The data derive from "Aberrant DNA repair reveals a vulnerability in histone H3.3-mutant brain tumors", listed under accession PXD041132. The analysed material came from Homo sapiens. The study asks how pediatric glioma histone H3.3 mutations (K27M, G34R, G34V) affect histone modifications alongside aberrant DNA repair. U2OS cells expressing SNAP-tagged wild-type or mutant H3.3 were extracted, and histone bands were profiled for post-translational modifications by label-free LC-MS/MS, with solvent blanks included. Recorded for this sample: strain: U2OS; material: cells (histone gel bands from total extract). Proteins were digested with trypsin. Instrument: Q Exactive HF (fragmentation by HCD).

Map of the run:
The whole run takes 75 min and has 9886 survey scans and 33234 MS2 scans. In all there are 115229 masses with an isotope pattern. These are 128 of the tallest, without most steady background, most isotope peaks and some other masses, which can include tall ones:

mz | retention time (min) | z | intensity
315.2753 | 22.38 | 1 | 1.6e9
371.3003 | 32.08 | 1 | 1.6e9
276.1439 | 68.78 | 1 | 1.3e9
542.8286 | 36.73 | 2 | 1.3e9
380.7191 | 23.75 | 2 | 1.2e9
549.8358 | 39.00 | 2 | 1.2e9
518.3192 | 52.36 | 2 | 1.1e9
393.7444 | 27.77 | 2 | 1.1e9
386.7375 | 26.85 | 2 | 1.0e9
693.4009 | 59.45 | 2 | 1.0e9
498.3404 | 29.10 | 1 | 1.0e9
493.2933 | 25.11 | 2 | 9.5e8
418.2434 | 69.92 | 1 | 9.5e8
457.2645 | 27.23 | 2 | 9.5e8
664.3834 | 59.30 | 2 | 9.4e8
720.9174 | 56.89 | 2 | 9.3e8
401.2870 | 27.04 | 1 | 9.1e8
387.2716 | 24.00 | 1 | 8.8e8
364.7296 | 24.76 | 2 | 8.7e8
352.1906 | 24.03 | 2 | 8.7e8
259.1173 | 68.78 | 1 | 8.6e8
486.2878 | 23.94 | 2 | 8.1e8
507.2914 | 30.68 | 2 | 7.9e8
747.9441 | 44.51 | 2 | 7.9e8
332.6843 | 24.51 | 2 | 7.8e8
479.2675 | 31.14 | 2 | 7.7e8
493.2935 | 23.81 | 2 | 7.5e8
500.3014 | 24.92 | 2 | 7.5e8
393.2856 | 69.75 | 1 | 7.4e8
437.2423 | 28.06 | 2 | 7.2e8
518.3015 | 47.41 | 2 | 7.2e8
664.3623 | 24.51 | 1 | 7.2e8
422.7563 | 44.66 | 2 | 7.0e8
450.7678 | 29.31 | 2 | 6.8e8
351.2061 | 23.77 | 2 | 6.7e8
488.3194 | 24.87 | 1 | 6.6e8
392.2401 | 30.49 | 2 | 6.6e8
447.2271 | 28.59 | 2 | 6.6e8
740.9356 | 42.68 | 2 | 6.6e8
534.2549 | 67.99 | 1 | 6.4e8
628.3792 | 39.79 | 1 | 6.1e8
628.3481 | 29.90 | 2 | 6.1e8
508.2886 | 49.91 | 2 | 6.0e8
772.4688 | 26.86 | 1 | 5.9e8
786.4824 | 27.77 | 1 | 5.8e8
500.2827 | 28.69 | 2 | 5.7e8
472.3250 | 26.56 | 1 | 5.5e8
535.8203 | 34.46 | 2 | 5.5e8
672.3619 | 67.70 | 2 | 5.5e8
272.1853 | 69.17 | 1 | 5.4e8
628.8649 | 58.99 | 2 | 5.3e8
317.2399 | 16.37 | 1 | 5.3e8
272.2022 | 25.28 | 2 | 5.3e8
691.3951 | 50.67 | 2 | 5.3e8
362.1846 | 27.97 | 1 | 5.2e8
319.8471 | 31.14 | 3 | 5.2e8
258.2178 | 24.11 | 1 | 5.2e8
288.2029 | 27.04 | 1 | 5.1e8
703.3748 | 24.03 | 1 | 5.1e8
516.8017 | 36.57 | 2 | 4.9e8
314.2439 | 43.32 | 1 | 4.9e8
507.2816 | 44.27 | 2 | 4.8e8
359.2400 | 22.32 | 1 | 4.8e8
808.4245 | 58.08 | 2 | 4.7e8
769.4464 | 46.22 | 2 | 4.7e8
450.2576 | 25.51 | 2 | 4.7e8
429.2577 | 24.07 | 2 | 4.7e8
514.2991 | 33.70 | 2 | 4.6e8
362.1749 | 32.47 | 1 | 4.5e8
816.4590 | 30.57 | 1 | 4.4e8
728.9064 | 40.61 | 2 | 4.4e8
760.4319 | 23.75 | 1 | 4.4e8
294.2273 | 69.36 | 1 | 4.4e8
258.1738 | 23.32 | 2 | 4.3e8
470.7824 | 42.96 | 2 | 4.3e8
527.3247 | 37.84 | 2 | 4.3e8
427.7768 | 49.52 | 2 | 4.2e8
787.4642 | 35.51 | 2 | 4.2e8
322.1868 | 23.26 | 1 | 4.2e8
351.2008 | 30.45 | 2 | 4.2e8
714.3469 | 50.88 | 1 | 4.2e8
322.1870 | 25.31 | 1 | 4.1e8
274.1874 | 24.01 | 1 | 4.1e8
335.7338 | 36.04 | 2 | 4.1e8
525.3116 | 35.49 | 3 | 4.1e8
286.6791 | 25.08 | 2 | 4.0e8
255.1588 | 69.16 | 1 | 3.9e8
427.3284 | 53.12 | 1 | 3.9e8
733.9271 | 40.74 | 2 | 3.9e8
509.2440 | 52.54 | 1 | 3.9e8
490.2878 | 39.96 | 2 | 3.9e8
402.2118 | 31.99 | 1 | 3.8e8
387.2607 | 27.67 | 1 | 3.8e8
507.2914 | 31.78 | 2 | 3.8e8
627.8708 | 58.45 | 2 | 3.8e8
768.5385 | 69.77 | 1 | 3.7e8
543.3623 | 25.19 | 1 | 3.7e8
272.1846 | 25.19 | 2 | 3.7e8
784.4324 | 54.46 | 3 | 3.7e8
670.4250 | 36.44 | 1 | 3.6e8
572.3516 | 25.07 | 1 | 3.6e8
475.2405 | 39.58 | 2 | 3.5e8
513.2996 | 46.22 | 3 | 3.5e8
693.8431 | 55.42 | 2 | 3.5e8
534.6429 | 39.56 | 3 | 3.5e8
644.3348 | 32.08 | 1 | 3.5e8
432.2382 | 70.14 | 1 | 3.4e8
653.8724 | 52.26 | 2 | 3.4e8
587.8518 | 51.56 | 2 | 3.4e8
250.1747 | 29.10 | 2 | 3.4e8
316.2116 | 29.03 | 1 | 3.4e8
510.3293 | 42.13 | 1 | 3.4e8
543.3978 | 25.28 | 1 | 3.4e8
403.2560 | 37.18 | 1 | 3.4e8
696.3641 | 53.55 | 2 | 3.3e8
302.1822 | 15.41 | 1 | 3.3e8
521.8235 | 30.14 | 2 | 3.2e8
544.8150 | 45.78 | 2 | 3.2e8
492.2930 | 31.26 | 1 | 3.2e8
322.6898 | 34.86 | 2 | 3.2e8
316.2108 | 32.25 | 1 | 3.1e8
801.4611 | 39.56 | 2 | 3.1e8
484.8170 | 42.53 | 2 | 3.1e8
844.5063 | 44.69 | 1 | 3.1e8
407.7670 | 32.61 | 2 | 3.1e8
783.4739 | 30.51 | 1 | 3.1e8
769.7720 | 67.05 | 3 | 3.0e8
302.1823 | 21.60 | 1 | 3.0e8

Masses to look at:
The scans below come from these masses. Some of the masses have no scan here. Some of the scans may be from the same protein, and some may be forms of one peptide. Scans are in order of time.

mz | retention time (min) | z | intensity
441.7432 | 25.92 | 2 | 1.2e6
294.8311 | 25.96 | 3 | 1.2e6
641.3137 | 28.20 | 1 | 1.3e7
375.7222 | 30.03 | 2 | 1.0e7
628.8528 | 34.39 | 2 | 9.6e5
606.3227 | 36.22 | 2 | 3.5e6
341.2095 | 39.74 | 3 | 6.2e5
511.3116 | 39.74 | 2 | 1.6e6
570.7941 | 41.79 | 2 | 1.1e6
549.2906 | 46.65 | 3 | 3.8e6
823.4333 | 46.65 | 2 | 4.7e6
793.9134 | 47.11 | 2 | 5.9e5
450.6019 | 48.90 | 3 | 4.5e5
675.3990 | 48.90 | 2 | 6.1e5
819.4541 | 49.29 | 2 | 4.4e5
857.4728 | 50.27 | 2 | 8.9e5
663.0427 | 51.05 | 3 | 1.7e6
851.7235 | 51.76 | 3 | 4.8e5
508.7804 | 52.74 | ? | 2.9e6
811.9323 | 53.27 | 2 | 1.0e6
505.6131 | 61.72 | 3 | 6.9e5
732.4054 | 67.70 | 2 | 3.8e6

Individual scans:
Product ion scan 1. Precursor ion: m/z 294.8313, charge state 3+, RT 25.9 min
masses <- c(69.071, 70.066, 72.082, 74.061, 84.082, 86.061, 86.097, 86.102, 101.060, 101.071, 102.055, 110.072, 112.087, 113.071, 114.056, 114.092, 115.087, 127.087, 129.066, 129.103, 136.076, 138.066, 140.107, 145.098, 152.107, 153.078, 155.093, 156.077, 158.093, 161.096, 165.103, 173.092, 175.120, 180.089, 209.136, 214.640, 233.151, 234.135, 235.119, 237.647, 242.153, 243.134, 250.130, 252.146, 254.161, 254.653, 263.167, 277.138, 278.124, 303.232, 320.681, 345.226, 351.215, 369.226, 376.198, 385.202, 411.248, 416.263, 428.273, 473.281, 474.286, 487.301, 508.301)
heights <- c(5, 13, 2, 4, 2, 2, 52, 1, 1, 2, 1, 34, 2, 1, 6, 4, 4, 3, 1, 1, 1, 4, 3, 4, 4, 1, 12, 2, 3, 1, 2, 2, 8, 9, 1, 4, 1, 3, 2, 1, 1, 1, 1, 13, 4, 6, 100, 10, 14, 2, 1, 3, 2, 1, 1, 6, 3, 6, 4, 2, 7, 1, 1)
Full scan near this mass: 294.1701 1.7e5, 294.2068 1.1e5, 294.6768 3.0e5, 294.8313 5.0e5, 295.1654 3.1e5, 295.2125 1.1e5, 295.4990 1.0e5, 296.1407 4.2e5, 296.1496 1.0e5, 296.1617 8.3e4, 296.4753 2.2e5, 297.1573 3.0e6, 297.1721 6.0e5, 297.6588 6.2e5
Putative peptide: IEDPPRR
Confidence in the match: 99%
Runners-up: none
Annotation: 70.07: immonium P, 86.10: immonium L/I, 102.06: immonium E, 112.09: immonium R-NH3, 158.09: y1-NH3, 175.12: y1, 214.64: y3^2, 243.13: b2, 254.16: int PR, 254.65: y4-NH3^2, 263.17: y4^2, 320.68: y5^2, 351.22: int PPR, 376.20: y6-H2O^2, 385.20: y6^2, 411.25: y3-NH3, 428.27: y3, 508.30: y4-NH3

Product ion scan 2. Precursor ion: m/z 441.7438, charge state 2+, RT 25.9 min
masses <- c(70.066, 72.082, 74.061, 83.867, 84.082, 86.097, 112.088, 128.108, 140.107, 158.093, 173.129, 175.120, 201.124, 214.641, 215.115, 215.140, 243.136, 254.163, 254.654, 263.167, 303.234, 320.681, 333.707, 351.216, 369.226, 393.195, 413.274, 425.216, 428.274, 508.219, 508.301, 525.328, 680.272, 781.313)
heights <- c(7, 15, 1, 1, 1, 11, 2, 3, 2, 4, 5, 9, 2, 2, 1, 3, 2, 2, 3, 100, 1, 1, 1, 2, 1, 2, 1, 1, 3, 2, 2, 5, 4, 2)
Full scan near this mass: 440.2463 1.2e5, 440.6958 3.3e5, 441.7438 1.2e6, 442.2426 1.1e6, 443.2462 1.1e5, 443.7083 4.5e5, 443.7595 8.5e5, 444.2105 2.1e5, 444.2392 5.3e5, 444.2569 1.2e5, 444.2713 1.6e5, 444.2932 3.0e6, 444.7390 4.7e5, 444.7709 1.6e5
The same neutral mass as scan 1, at another charge and at about the same time. Shared peaks include scan 1's b2, y1, y3, y4^2 and y5^2.
Putative peptide: IEDPPRR
Confidence in the match: 90%
Runners-up: none
Annotation: 70.07: immonium P, 86.10: immonium L/I, 112.09: immonium R-NH3, 158.09: y1-NH3, 175.12: y1, 215.14: a2, 243.14: b2, 254.16: int PR, 254.65: y4-NH3^2, 263.17: y4^2, 320.68: y5^2, 351.22: int PPR, 428.27: y3, 508.30: y4-NH3, 525.33: y4
Probable second peptide in the scan: VTGDDSMR (2+, m/z 440.70): 201.12: b2, 393.20: y3, 508.22: y4, 680.27: y6, 781.31: y7

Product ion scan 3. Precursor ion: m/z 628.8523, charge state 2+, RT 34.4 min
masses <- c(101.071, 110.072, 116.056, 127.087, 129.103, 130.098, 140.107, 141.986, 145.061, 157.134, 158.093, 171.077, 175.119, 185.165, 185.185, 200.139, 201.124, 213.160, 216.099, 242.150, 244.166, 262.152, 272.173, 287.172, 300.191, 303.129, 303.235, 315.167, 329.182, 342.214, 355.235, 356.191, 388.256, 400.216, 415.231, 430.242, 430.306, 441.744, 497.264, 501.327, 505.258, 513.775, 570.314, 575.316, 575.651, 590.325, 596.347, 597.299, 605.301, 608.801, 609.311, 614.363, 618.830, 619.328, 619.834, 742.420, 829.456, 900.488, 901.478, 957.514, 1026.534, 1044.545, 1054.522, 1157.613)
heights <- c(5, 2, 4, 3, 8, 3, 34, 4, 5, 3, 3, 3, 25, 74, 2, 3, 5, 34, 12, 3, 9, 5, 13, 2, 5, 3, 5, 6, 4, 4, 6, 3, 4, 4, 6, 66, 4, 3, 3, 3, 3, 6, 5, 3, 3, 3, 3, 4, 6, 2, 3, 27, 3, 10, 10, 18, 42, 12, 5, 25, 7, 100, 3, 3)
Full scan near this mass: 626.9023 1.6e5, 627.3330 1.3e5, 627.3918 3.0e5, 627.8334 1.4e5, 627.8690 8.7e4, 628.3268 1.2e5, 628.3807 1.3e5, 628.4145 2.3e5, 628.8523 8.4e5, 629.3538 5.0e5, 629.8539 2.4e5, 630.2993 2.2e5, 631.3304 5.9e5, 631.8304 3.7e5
Putative peptide: VLSGASQK[+56.0262]PASR
Confidence in the match: 90%
Runners-up: none
Annotation: 101.07: immonium Q, 145.06: int SG, 158.09: y1-NH3, 175.12: y1, 185.17: a2, 201.12: int LS, 213.16: b2, 216.10: int SQ, 262.15: y2, 300.19: b3, 303.13: int SGAS, 329.18: int LSGA, 415.23: y7^2, 430.24: y4, 441.74: y8-H2O^2, 513.78: y10-H2O^2, 570.31: y11-H2O^2, 596.35: y5-H2O, 614.36: y5, 742.42: y6, 829.46: y7, 900.49: y8, 957.51: y9, 1026.53: y10-H2O, 1044.55: y10

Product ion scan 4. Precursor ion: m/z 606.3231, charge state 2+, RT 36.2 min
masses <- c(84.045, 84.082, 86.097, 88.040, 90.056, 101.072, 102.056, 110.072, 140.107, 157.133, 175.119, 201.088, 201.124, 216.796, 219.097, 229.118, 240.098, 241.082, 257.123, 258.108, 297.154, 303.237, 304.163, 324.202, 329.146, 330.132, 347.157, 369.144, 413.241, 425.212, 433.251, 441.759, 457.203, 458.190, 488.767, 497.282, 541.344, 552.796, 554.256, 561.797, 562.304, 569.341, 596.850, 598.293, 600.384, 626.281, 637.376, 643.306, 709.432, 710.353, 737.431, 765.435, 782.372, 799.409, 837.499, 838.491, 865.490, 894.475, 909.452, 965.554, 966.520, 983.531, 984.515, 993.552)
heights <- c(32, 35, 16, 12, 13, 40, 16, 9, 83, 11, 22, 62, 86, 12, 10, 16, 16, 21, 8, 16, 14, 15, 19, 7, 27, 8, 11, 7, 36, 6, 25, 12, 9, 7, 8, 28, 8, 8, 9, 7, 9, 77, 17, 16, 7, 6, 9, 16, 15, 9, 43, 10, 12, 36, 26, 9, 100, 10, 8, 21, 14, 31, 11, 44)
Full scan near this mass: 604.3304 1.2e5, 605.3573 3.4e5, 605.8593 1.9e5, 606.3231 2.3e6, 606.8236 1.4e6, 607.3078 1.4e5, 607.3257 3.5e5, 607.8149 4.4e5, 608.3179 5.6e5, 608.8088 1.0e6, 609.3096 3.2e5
Putative peptide: DLK[+56.0262]RPAQQEA
Confidence in the match: 90%
Runners-up: none
Annotation: 84.05: immonium E-H2O, 86.10: immonium L/I, 88.04: a1, 90.06: y1, 101.07: immonium Q, 102.06: immonium E, 201.09: y2-H2O, 201.12: a2, 219.10: y2, 229.12: b2, 240.10: int QE-H2O, 257.12: int QQ, 258.11: int QE, 297.15: int PAQ, 329.15: y3-H2O, 330.13: y3-NH3, 347.16: y3, 413.24: b3, 433.25: b7^2, 457.20: y4-H2O, 458.19: y4-NH3, 488.77: b8-NH3^2, 497.28: b8^2, 541.34: a4, 552.80: b9-H2O^2, 554.26: int PAQQE, 561.80: b9^2, 562.30: b9^2+i, 569.34: b4, 626.28: y6-NH3, 643.31: y6, 737.43: b6, 799.41: y7, 837.50: a7, 865.49: b7, 965.55: a8, 983.53: y8, 993.55: b8

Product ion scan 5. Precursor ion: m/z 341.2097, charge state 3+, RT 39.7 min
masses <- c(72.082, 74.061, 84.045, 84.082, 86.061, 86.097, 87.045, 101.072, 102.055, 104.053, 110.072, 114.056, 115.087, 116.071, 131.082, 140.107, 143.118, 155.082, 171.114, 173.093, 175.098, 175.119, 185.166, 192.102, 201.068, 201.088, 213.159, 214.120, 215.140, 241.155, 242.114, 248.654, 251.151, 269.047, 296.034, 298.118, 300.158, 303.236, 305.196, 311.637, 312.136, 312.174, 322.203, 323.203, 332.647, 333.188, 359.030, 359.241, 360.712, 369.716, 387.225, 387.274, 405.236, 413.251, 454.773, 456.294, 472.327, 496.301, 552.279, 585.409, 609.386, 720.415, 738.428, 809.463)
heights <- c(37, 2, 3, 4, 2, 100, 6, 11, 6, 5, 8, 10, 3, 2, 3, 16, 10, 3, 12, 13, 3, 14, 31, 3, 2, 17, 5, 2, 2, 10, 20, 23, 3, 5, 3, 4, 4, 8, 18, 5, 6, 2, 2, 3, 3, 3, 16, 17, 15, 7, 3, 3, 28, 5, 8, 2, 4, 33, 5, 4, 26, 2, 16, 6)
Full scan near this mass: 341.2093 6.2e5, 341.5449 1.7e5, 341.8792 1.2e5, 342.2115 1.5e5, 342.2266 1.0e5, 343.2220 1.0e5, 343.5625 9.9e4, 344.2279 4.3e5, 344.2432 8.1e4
Putative peptide: LVAELHK[+56.0262]R
Confidence in the match: 90%
Runners-up: none
Annotation: 72.08: immonium V, 84.05: immonium E-H2O, 86.10: immonium L/I, 102.06: immonium E, 110.07: immonium H, 143.12: int VA-CO, 171.11: int VA, 173.09: int AE-CO, 175.12: y1, 185.17: a2, 201.09: int AE, 213.16: b2, 248.65: y3^2, 251.15: int LH, 300.16: int VAE, 305.20: y4^2, 359.24: y2, 360.71: y5-H2O^2, 369.72: y5^2, 405.24: y6^2, 454.77: y7^2, 496.30: y3, 609.39: y4, 720.42: y5-H2O, 738.43: y5, 809.46: y6

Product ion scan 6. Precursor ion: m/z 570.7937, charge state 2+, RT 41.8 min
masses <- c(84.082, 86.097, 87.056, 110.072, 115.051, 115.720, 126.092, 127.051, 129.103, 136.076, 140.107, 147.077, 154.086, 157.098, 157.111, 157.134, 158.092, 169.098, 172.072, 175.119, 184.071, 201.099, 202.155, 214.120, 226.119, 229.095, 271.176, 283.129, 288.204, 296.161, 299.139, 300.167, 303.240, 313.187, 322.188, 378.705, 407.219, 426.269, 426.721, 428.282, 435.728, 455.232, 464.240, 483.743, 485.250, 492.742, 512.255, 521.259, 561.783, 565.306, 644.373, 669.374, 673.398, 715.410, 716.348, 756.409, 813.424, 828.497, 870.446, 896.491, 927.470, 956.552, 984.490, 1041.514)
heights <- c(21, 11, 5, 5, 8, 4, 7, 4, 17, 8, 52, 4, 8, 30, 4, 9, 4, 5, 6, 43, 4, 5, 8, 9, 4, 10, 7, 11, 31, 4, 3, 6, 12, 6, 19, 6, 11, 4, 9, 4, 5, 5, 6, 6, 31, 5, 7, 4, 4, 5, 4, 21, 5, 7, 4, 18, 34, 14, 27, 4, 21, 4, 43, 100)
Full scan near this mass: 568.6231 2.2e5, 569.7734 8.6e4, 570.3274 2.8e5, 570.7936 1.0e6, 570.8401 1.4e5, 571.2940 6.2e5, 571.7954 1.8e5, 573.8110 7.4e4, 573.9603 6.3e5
Putative peptide: VGGGGGSK[+56.0262]YFR
Confidence in the match: 90%
Runners-up: none
Annotation: 87.06: int GG-CO, 115.05: int GG, 129.10: a2, 136.08: immonium Y, 157.10: b2, 157.11: y1-H2O, 158.09: y1-NH3, 172.07: int GGG, 175.12: y1, 214.12: b3, 229.10: int GGGG, 322.19: y2, 378.71: y5^2, 407.22: y6^2, 426.72: y7-H2O^2, 435.73: y7^2, 455.23: y8-H2O^2, 464.24: y8^2, 483.74: b10^2, 485.25: y3, 492.74: y9^2, 512.26: y10-H2O^2, 521.26: y10^2, 561.78: precursor-H2O^2, 669.37: y4, 756.41: y5, 813.42: y6, 870.45: y7, 927.47: y8, 984.49: y9, 1041.51: y10

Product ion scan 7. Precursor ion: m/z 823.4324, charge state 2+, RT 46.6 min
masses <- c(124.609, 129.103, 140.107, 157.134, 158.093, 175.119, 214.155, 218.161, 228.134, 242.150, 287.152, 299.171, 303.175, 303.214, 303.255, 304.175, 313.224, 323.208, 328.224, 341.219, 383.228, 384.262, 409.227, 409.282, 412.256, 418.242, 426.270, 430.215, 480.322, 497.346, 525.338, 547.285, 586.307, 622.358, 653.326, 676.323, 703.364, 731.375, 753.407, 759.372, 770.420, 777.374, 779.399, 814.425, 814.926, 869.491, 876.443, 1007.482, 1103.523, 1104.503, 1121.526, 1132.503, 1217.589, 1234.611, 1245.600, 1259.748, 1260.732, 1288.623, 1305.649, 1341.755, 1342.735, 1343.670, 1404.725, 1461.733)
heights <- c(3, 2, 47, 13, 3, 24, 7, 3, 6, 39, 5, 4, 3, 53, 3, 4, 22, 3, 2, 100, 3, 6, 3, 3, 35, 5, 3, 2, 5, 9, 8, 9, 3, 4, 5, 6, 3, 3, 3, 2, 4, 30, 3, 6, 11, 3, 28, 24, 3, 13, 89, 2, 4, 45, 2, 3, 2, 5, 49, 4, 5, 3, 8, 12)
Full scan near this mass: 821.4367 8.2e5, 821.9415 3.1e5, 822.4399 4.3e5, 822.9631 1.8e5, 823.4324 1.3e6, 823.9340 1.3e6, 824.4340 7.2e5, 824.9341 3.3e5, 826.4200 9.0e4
Putative peptide: K[+56.0262]GVAINMVTEEDKR
Confidence in the match: 90%
Runners-up: none
Annotation: 157.13: a1, 158.09: y1-NH3, 175.12: y1, 214.16: a2, 228.13: int IN, 242.15: b2, 299.17: int AIN, 303.21: y2, 313.22: a3, 323.21: b3-H2O, 341.22: b3, 384.26: a4, 412.26: b4, 418.24: y3, 430.22: y7-NH3^2, 497.35: a5, 525.34: b5, 547.29: y4, 622.36: b6-NH3, 653.33: y11^2, 676.32: y5, 731.38: y13^2, 770.42: b7, 777.37: y6, 814.43: precursor-H2O^2, 814.93: precursor-NH3^2, 869.49: b8, 876.44: y7, 1007.48: y8, 1103.52: y9-H2O, 1104.50: y9-NH3, 1121.53: y9, 1217.59: y10-NH3, 1234.61: y10, 1288.62: y11-NH3, 1305.65: y11, 1404.73: y12, 1461.73: y13

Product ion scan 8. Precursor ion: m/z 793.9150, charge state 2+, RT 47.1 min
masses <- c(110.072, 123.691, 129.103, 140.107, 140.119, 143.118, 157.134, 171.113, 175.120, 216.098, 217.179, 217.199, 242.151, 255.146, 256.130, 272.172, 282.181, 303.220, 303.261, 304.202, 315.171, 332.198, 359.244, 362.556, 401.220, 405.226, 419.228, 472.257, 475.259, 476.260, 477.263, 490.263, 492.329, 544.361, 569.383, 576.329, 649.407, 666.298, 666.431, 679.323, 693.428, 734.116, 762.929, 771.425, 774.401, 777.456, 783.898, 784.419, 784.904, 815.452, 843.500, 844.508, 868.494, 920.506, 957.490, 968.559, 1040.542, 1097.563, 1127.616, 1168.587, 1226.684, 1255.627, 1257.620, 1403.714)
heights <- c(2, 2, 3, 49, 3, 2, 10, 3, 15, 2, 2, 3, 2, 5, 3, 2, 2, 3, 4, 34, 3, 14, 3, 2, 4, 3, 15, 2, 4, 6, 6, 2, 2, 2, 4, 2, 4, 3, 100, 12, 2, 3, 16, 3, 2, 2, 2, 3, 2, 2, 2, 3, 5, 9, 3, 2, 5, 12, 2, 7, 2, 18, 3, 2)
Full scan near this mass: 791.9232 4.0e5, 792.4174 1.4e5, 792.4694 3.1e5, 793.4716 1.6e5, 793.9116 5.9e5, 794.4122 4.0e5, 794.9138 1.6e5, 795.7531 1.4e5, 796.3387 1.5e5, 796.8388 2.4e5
Putative peptide: K[+56.0262]FSAGGDSDPPLK[+56.0262]R
Confidence in the match: 90%
Runners-up: none
Annotation: 157.13: a1, 175.12: y1, 216.10: int SAG, 304.20: a2, 315.17: b2-NH3, 332.20: b2, 359.24: y2, 401.22: b3-H2O, 419.23: b3, 472.26: b4-H2O, 490.26: b4, 569.38: y4, 649.41: y5-NH3, 666.43: y5, 784.90: precursor-H2O^2, 868.49: y7, 1040.54: y9, 1097.56: y10, 1168.59: y11, 1255.63: y12

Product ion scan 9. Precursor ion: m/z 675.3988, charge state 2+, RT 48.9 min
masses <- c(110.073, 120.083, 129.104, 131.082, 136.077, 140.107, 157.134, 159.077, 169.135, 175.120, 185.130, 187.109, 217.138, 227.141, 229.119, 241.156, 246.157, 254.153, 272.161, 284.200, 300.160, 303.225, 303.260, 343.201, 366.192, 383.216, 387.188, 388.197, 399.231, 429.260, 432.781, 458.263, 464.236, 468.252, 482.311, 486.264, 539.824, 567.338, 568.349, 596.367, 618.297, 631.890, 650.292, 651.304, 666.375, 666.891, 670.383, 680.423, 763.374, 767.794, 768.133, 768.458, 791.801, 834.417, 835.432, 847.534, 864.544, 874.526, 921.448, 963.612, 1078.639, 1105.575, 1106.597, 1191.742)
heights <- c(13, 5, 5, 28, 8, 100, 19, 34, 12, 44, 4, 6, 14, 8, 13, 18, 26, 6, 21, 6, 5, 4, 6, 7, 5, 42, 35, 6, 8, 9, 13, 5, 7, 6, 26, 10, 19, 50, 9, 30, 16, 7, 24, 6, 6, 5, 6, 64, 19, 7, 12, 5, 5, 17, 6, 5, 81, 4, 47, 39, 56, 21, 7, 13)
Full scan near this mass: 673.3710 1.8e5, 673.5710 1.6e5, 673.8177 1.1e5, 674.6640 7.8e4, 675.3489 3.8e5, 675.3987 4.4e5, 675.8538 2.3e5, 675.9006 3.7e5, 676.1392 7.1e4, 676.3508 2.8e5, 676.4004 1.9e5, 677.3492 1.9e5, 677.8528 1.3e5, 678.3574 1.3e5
Putative peptide: SALDVK[+56.0262]LK[+56.0262]HAR
Confidence in the match: 90%
Runners-up: none
Annotation: 110.07: immonium H, 131.08: a2, 157.13: int AL-CO, 159.08: b2, 175.12: y1, 185.13: int AL, 229.12: int LD, 246.16: y2, 254.15: b3-H2O, 272.16: b3, 284.20: int VK[+56.0262], 366.19: y3-NH3, 383.22: y3, 387.19: b4, 432.78: y6^2, 468.25: b5-H2O, 482.31: y7^2, 539.82: y8^2, 567.34: y4, 596.37: y9^2, 631.89: y10^2, 666.89: precursor-NH3^2, 670.38: b6, 680.42: y5, 864.54: y6, 963.61: y7, 1078.64: y8

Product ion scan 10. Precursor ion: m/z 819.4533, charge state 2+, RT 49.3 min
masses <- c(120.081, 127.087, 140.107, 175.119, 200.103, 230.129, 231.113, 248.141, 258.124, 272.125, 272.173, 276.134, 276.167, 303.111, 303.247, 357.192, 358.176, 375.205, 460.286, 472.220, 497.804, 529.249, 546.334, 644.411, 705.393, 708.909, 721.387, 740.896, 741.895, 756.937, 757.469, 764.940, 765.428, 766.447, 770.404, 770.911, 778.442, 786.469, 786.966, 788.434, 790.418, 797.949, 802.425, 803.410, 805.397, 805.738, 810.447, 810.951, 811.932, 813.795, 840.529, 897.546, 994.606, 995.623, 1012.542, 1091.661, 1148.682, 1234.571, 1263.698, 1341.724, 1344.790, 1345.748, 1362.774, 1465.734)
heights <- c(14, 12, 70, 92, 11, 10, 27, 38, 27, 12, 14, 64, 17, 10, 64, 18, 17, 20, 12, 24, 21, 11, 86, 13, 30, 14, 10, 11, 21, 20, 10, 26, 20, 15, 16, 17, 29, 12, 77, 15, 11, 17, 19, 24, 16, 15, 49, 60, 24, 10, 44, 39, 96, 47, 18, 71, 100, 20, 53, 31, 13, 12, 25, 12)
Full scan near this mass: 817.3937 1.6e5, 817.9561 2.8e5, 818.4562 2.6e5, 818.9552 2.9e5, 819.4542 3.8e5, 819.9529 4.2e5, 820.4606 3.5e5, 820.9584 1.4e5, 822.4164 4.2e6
Putative peptide: QFVDGPPGPVK[+56.0262]K[+56.0262]TR
Confidence in the match: 90%
Runners-up: none
Annotation: 120.08: immonium F, 175.12: y1, 248.14: a2, 258.12: b2-H2O, 272.13: int VDG, 276.13: b2, 276.17: y2, 357.19: b3-H2O, 358.18: b3-NH3, 375.21: b3, 460.29: y3, 472.22: b4-H2O, 497.80: y8^2, 529.25: b5-H2O, 546.33: y9^2, 644.41: y4, 810.45: precursor-H2O^2, 810.95: precursor-NH3^2, 840.53: y6, 897.55: y7, 994.61: y8, 1091.66: y9, 1148.68: y10, 1263.70: y11, 1345.75: y12-NH3, 1362.77: y12

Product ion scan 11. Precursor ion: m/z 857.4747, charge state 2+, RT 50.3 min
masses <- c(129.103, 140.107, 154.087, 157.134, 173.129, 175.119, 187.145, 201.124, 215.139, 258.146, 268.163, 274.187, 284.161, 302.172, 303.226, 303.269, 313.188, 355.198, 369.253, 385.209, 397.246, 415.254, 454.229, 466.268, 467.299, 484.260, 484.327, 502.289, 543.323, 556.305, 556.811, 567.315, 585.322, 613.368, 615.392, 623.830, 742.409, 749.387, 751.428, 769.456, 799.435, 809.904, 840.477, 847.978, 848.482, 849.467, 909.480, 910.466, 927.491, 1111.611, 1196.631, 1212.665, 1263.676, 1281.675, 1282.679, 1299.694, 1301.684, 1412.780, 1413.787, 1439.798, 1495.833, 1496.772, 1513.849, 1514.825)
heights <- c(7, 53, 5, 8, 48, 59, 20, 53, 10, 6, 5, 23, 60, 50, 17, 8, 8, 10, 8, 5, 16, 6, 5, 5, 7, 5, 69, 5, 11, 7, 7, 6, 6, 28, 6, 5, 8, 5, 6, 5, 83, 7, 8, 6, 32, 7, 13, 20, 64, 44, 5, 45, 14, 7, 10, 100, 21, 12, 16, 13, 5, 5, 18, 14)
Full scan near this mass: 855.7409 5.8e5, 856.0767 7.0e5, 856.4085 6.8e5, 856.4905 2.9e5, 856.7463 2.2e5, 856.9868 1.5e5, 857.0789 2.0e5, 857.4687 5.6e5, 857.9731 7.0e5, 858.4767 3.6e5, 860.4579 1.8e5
Putative peptide: TVTLSTK[+56.0262]QGEEPLVR
Confidence in the match: 90%
Runners-up: none
Annotation: 173.13: a2, 175.12: y1, 187.15: int TL-CO, 201.12: b2, 215.14: int TL, 274.19: y2, 284.16: b3-H2O, 302.17: b3, 313.19: int K[+56.0262]Q, 397.25: b4-H2O, 415.25: b4, 467.30: y4-NH3, 484.33: y4, 502.29: b5, 556.31: y9^2, 556.81: y9^2+i, 585.32: b6-H2O, 613.37: y5, 742.41: y6, 769.46: b7-H2O, 799.44: y7, 848.48: precursor-H2O^2, 909.48: y8-H2O, 910.47: y8-NH3, 927.49: y8, 1111.61: y9, 1212.67: y10, 1281.68: y11-H2O, 1282.68: y11-NH3, 1299.69: y11, 1412.78: y12, 1413.79: y12+i, 1495.83: y13-H2O, 1513.85: y13

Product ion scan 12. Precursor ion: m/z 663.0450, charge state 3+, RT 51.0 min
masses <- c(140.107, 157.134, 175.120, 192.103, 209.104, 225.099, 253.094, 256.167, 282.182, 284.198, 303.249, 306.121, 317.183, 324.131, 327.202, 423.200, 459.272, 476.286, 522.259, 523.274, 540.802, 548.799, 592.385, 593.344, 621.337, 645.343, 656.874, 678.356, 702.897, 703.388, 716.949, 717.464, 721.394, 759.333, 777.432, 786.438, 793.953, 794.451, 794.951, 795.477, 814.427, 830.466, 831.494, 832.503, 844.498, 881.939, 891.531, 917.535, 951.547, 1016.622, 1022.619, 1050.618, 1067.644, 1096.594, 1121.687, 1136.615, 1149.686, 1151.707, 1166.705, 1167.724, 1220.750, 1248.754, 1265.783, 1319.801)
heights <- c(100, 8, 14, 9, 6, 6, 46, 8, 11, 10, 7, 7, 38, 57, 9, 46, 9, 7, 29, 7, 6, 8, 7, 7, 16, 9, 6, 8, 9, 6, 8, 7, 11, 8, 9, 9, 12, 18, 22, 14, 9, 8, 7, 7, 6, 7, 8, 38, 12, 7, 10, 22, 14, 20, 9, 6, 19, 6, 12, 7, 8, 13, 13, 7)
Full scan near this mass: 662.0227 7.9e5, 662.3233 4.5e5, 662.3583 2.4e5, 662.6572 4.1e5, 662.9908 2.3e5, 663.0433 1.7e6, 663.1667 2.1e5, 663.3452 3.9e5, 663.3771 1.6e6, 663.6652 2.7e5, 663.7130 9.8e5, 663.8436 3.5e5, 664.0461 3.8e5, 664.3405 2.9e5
Putative peptide: DHAVVVGVYRPPPK[+56.0262]VK[+56.0262]N
Confidence in the match: 85%
Runners-up: anything else (confidence 15%)
Annotation: 225.10: a2, 253.09: b2, 256.17: int VVG, 306.12: b3-H2O, 317.18: y2, 324.13: b3, 423.20: b4, 476.29: int PPPK[+56.0262], 548.80: b10^2, 593.34: a6, 621.34: b6, 678.36: b7, 777.43: b8, 786.44: b14^2, 832.50: y14^2, 891.53: y7, 1096.59: b10

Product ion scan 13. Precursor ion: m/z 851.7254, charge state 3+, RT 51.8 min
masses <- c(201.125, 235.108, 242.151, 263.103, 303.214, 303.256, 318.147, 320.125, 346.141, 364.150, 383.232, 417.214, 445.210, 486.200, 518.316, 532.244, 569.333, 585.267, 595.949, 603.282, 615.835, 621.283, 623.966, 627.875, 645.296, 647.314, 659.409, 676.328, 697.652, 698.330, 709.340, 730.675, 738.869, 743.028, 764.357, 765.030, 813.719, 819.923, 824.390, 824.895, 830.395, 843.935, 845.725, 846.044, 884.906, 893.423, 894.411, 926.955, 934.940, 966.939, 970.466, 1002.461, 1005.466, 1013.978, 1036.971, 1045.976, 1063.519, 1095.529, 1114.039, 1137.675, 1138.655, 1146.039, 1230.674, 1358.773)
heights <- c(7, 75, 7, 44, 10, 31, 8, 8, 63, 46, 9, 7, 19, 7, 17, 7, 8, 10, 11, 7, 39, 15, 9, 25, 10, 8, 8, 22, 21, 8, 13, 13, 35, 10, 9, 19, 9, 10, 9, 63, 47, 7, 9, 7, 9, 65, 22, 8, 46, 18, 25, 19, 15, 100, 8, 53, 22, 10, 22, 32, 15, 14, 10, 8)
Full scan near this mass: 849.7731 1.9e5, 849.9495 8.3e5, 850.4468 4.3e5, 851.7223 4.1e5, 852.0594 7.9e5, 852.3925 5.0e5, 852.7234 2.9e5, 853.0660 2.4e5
Putative peptide: DFTVSAM[+15.9949]HGDMDQK[+56.0262]ERDVIMR
Confidence in the match: 90%
Runners-up: none
Annotation: 201.13: int TV, 235.11: a2, 263.10: b2, 346.14: b3-H2O, 364.15: b3, 445.21: b4-H2O, 518.32: y4, 532.24: b5-H2O, 603.28: b6-H2O, 615.84: y9^2, 621.28: b6, 730.68: y18^3, 738.87: y11^2, 764.36: y19^3, 824.90: y13^2, 830.40: precursor-CH4SO^3, 845.73: precursor-H2O^3, 846.04: precursor-NH3^3, 884.91: y14-NH3^2, 893.42: y14^2, 934.94: y15-CH4SO^2, 966.94: y15^2, 970.47: y16-CH4SO^2, 1002.46: y16^2, 1013.98: y17-CH4SO^2, 1036.97: y17-H2O^2, 1045.98: y17^2, 1114.04: y19-CH4SO^2, 1146.04: y19^2, 1230.67: y9

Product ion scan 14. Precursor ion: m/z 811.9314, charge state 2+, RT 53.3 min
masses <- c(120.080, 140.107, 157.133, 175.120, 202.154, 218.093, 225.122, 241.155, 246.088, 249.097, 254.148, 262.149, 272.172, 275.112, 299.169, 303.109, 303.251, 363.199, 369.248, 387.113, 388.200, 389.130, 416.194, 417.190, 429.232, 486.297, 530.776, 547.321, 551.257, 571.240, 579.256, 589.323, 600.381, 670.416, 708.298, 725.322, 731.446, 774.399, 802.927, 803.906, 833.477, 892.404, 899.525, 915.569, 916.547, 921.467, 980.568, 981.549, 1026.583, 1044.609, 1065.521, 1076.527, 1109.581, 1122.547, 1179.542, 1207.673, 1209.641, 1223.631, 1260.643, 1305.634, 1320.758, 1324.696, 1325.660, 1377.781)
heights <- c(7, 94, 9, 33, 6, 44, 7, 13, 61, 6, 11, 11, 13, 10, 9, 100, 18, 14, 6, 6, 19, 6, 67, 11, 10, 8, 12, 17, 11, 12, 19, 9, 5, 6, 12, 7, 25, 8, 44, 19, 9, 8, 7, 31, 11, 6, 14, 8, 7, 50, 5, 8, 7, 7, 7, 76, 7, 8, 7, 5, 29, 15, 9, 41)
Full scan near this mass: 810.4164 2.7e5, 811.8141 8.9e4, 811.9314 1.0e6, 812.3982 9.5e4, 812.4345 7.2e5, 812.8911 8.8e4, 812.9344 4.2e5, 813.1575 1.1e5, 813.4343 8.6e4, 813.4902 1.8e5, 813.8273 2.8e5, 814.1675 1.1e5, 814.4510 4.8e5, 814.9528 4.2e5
Putative peptide: K[+56.0262]NTNEFYK[+56.0262]TIPR
Confidence in the match: 65%
Runners-up: [+56.0262]-KNTNEFYK[+56.0262]TIPR (confidence 5%); anything else (confidence 30%)
Positional isomers that this scan does not fully resolve.
Annotation, taking the likeliest candidate: 120.08: immonium F, 157.13: a1, 175.12: y1, 272.17: y2, 299.17: b2, 486.30: y4, 670.42: y5, 802.93: precursor-H2O^2, 833.48: y6, 980.57: y7, 1109.58: y8, 1223.63: y9, 1324.70: y10

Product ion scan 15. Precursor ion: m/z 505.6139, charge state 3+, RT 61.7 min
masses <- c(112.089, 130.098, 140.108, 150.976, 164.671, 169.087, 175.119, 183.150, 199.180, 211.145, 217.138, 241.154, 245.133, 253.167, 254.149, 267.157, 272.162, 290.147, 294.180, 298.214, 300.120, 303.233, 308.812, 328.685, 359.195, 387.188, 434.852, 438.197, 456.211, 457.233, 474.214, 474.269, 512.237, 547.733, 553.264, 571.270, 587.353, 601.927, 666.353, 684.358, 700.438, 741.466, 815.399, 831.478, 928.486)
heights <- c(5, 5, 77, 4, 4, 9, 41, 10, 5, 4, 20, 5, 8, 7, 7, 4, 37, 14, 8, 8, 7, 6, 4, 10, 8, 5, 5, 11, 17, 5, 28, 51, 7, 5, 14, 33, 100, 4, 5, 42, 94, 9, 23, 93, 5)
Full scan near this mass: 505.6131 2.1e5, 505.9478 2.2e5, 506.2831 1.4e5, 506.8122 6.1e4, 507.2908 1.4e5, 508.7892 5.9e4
Putative peptide: SK[+56.0262]SDPIMLLK[+56.0262]DR
Confidence in the match: 65%
Runners-up: anything else (confidence 35%)
Annotation: 112.09: immonium R-NH3, 175.12: y1, 183.15: int PI-CO, 211.15: int PI, 217.14: int IM-CO, 245.13: int IM, 254.15: b2-H2O, 272.16: b2, 290.15: y2, 294.18: y4^2, 298.21: int LK[+56.0262], 300.12: int SDP, 359.20: b3, 387.19: int K[+56.0262]SD, 456.21: b4-H2O, 474.27: y3, 553.26: b5-H2O, 571.27: b5, 587.35: y4, 666.35: b6-H2O, 684.36: b6, 700.44: y5, 815.40: b7, 831.48: y6, 928.49: b8

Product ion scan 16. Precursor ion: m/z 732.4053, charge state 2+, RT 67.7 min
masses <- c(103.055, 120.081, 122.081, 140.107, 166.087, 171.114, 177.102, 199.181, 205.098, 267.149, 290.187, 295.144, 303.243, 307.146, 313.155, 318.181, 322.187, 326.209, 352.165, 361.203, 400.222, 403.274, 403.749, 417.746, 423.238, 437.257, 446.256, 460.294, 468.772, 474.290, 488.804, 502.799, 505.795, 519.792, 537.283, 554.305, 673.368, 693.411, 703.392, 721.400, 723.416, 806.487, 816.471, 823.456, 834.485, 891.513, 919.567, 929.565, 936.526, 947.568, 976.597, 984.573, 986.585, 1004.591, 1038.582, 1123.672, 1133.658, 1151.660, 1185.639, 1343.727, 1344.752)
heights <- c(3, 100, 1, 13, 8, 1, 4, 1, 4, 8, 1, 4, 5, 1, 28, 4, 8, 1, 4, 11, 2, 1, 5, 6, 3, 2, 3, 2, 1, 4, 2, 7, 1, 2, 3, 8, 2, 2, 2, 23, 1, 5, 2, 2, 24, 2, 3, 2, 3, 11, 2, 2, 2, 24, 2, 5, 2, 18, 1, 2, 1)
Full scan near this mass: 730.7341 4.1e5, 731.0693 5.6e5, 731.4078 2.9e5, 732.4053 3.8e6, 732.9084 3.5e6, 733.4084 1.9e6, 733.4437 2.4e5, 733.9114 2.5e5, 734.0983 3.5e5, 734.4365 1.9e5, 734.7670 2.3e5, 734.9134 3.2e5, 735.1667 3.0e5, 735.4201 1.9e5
Putative peptide: K[+56.0262]HTGGK[+56.0262]ILGFFF
Confidence in the match: 70%
Runners-up: [+56.0262]-KHTGGK[+56.0262]ILGFFF (confidence 15%)
Positional isomers that this scan does not fully resolve.
Annotation, taking the likeliest candidate: 120.08: immonium F, 166.09: y1, 171.11: int LG, 177.10: int GF-CO, 205.10: int GF, 295.14: y2-H2O, 313.16: y2, 318.18: int LGF, 322.19: b2, 352.17: int GFF, 361.20: b6^2, 400.22: int TGGK[+56.0262], 417.75: b7^2, 423.24: b3, 474.29: b8^2, 502.80: b9^2, 537.28: b5, 693.41: a6, 703.39: b6-H2O, 721.40: b6, 806.49: a7, 816.47: b7-H2O, 834.49: b7, 929.57: b8-H2O, 947.57: b8, 976.60: a9, 986.59: b9-H2O, 1004.59: b9, 1123.67: a10, 1133.66: b10-H2O, 1151.66: b10

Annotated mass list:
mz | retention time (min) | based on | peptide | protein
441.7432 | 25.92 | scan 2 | IEDPPRR | ACTR2
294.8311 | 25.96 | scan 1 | IEDPPRR | ACTR2
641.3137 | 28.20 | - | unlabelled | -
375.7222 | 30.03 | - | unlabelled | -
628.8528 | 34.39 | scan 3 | VLSGASQK[+56.0262]PASR | PDHA1
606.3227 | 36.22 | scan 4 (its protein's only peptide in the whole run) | DLK[+56.0262]RPAQQEA | CAB39 (rests on one peptide)
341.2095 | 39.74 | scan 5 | LVAELHK[+56.0262]R | DIMT1
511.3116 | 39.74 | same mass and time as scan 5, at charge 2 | LVAELHK[+56.0262]R | DIMT1
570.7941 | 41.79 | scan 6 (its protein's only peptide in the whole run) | VGGGGGSK[+56.0262]YFR | AP1AR (rests on one peptide)
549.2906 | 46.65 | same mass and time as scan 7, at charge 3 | K[+56.0262]GVAINMVTEEDKR | EIF4A1
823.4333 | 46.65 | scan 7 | K[+56.0262]GVAINMVTEEDKR | EIF4A1
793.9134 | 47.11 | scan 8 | K[+56.0262]FSAGGDSDPPLK[+56.0262]R | ZC3H11A
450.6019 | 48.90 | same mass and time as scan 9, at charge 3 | SALDVK[+56.0262]LK[+56.0262]HAR | RACGAP1
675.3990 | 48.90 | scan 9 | SALDVK[+56.0262]LK[+56.0262]HAR | RACGAP1
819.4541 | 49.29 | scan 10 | QFVDGPPGPVK[+56.0262]K[+56.0262]TR | RACGAP1
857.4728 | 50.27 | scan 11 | TVTLSTK[+56.0262]QGEEPLVR | ZC3H11A (or a close relative)
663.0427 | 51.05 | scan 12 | DHAVVVGVYRPPPK[+56.0262]VK[+56.0262]N | FBL
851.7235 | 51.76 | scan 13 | DFTVSAM[+15.9949]HGDMDQK[+56.0262]ERDVIMR | EIF4A1
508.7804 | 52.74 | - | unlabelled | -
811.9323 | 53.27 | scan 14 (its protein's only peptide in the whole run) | K[+56.0262]NTNEFYK[+56.0262]TIPR (uncertain) | PPP2R3C, if the peptide is right (rests on one peptide)
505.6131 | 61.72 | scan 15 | SK[+56.0262]SDPIMLLK[+56.0262]DR (uncertain) | PDHA1, if the peptide is right
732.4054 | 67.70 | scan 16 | K[+56.0262]HTGGK[+56.0262]ILGFFF (site uncertain) | RPS15A

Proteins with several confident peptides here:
- Scans 7 and 13: 2 peptides of Eukaryotic initiation factor 4A-I (EIF4A1, P60842). These scans cover residues 296-316 and 369-382 of its 406 residues.
- Scans 8 and 11: 2 peptides of Zinc finger CCCH domain-containing protein 11A (ZC3H11A, O75152). These scans cover residues 263-277 and 288-301 of its 810 residues. 1 of the peptides could also come from a close relative.
- Scans 9 and 10: 2 peptides of Rac GTPase-activating protein 1 (RACGAP1, Q9H0H5). These scans cover residues 66-76 and 189-202 of its 632 residues.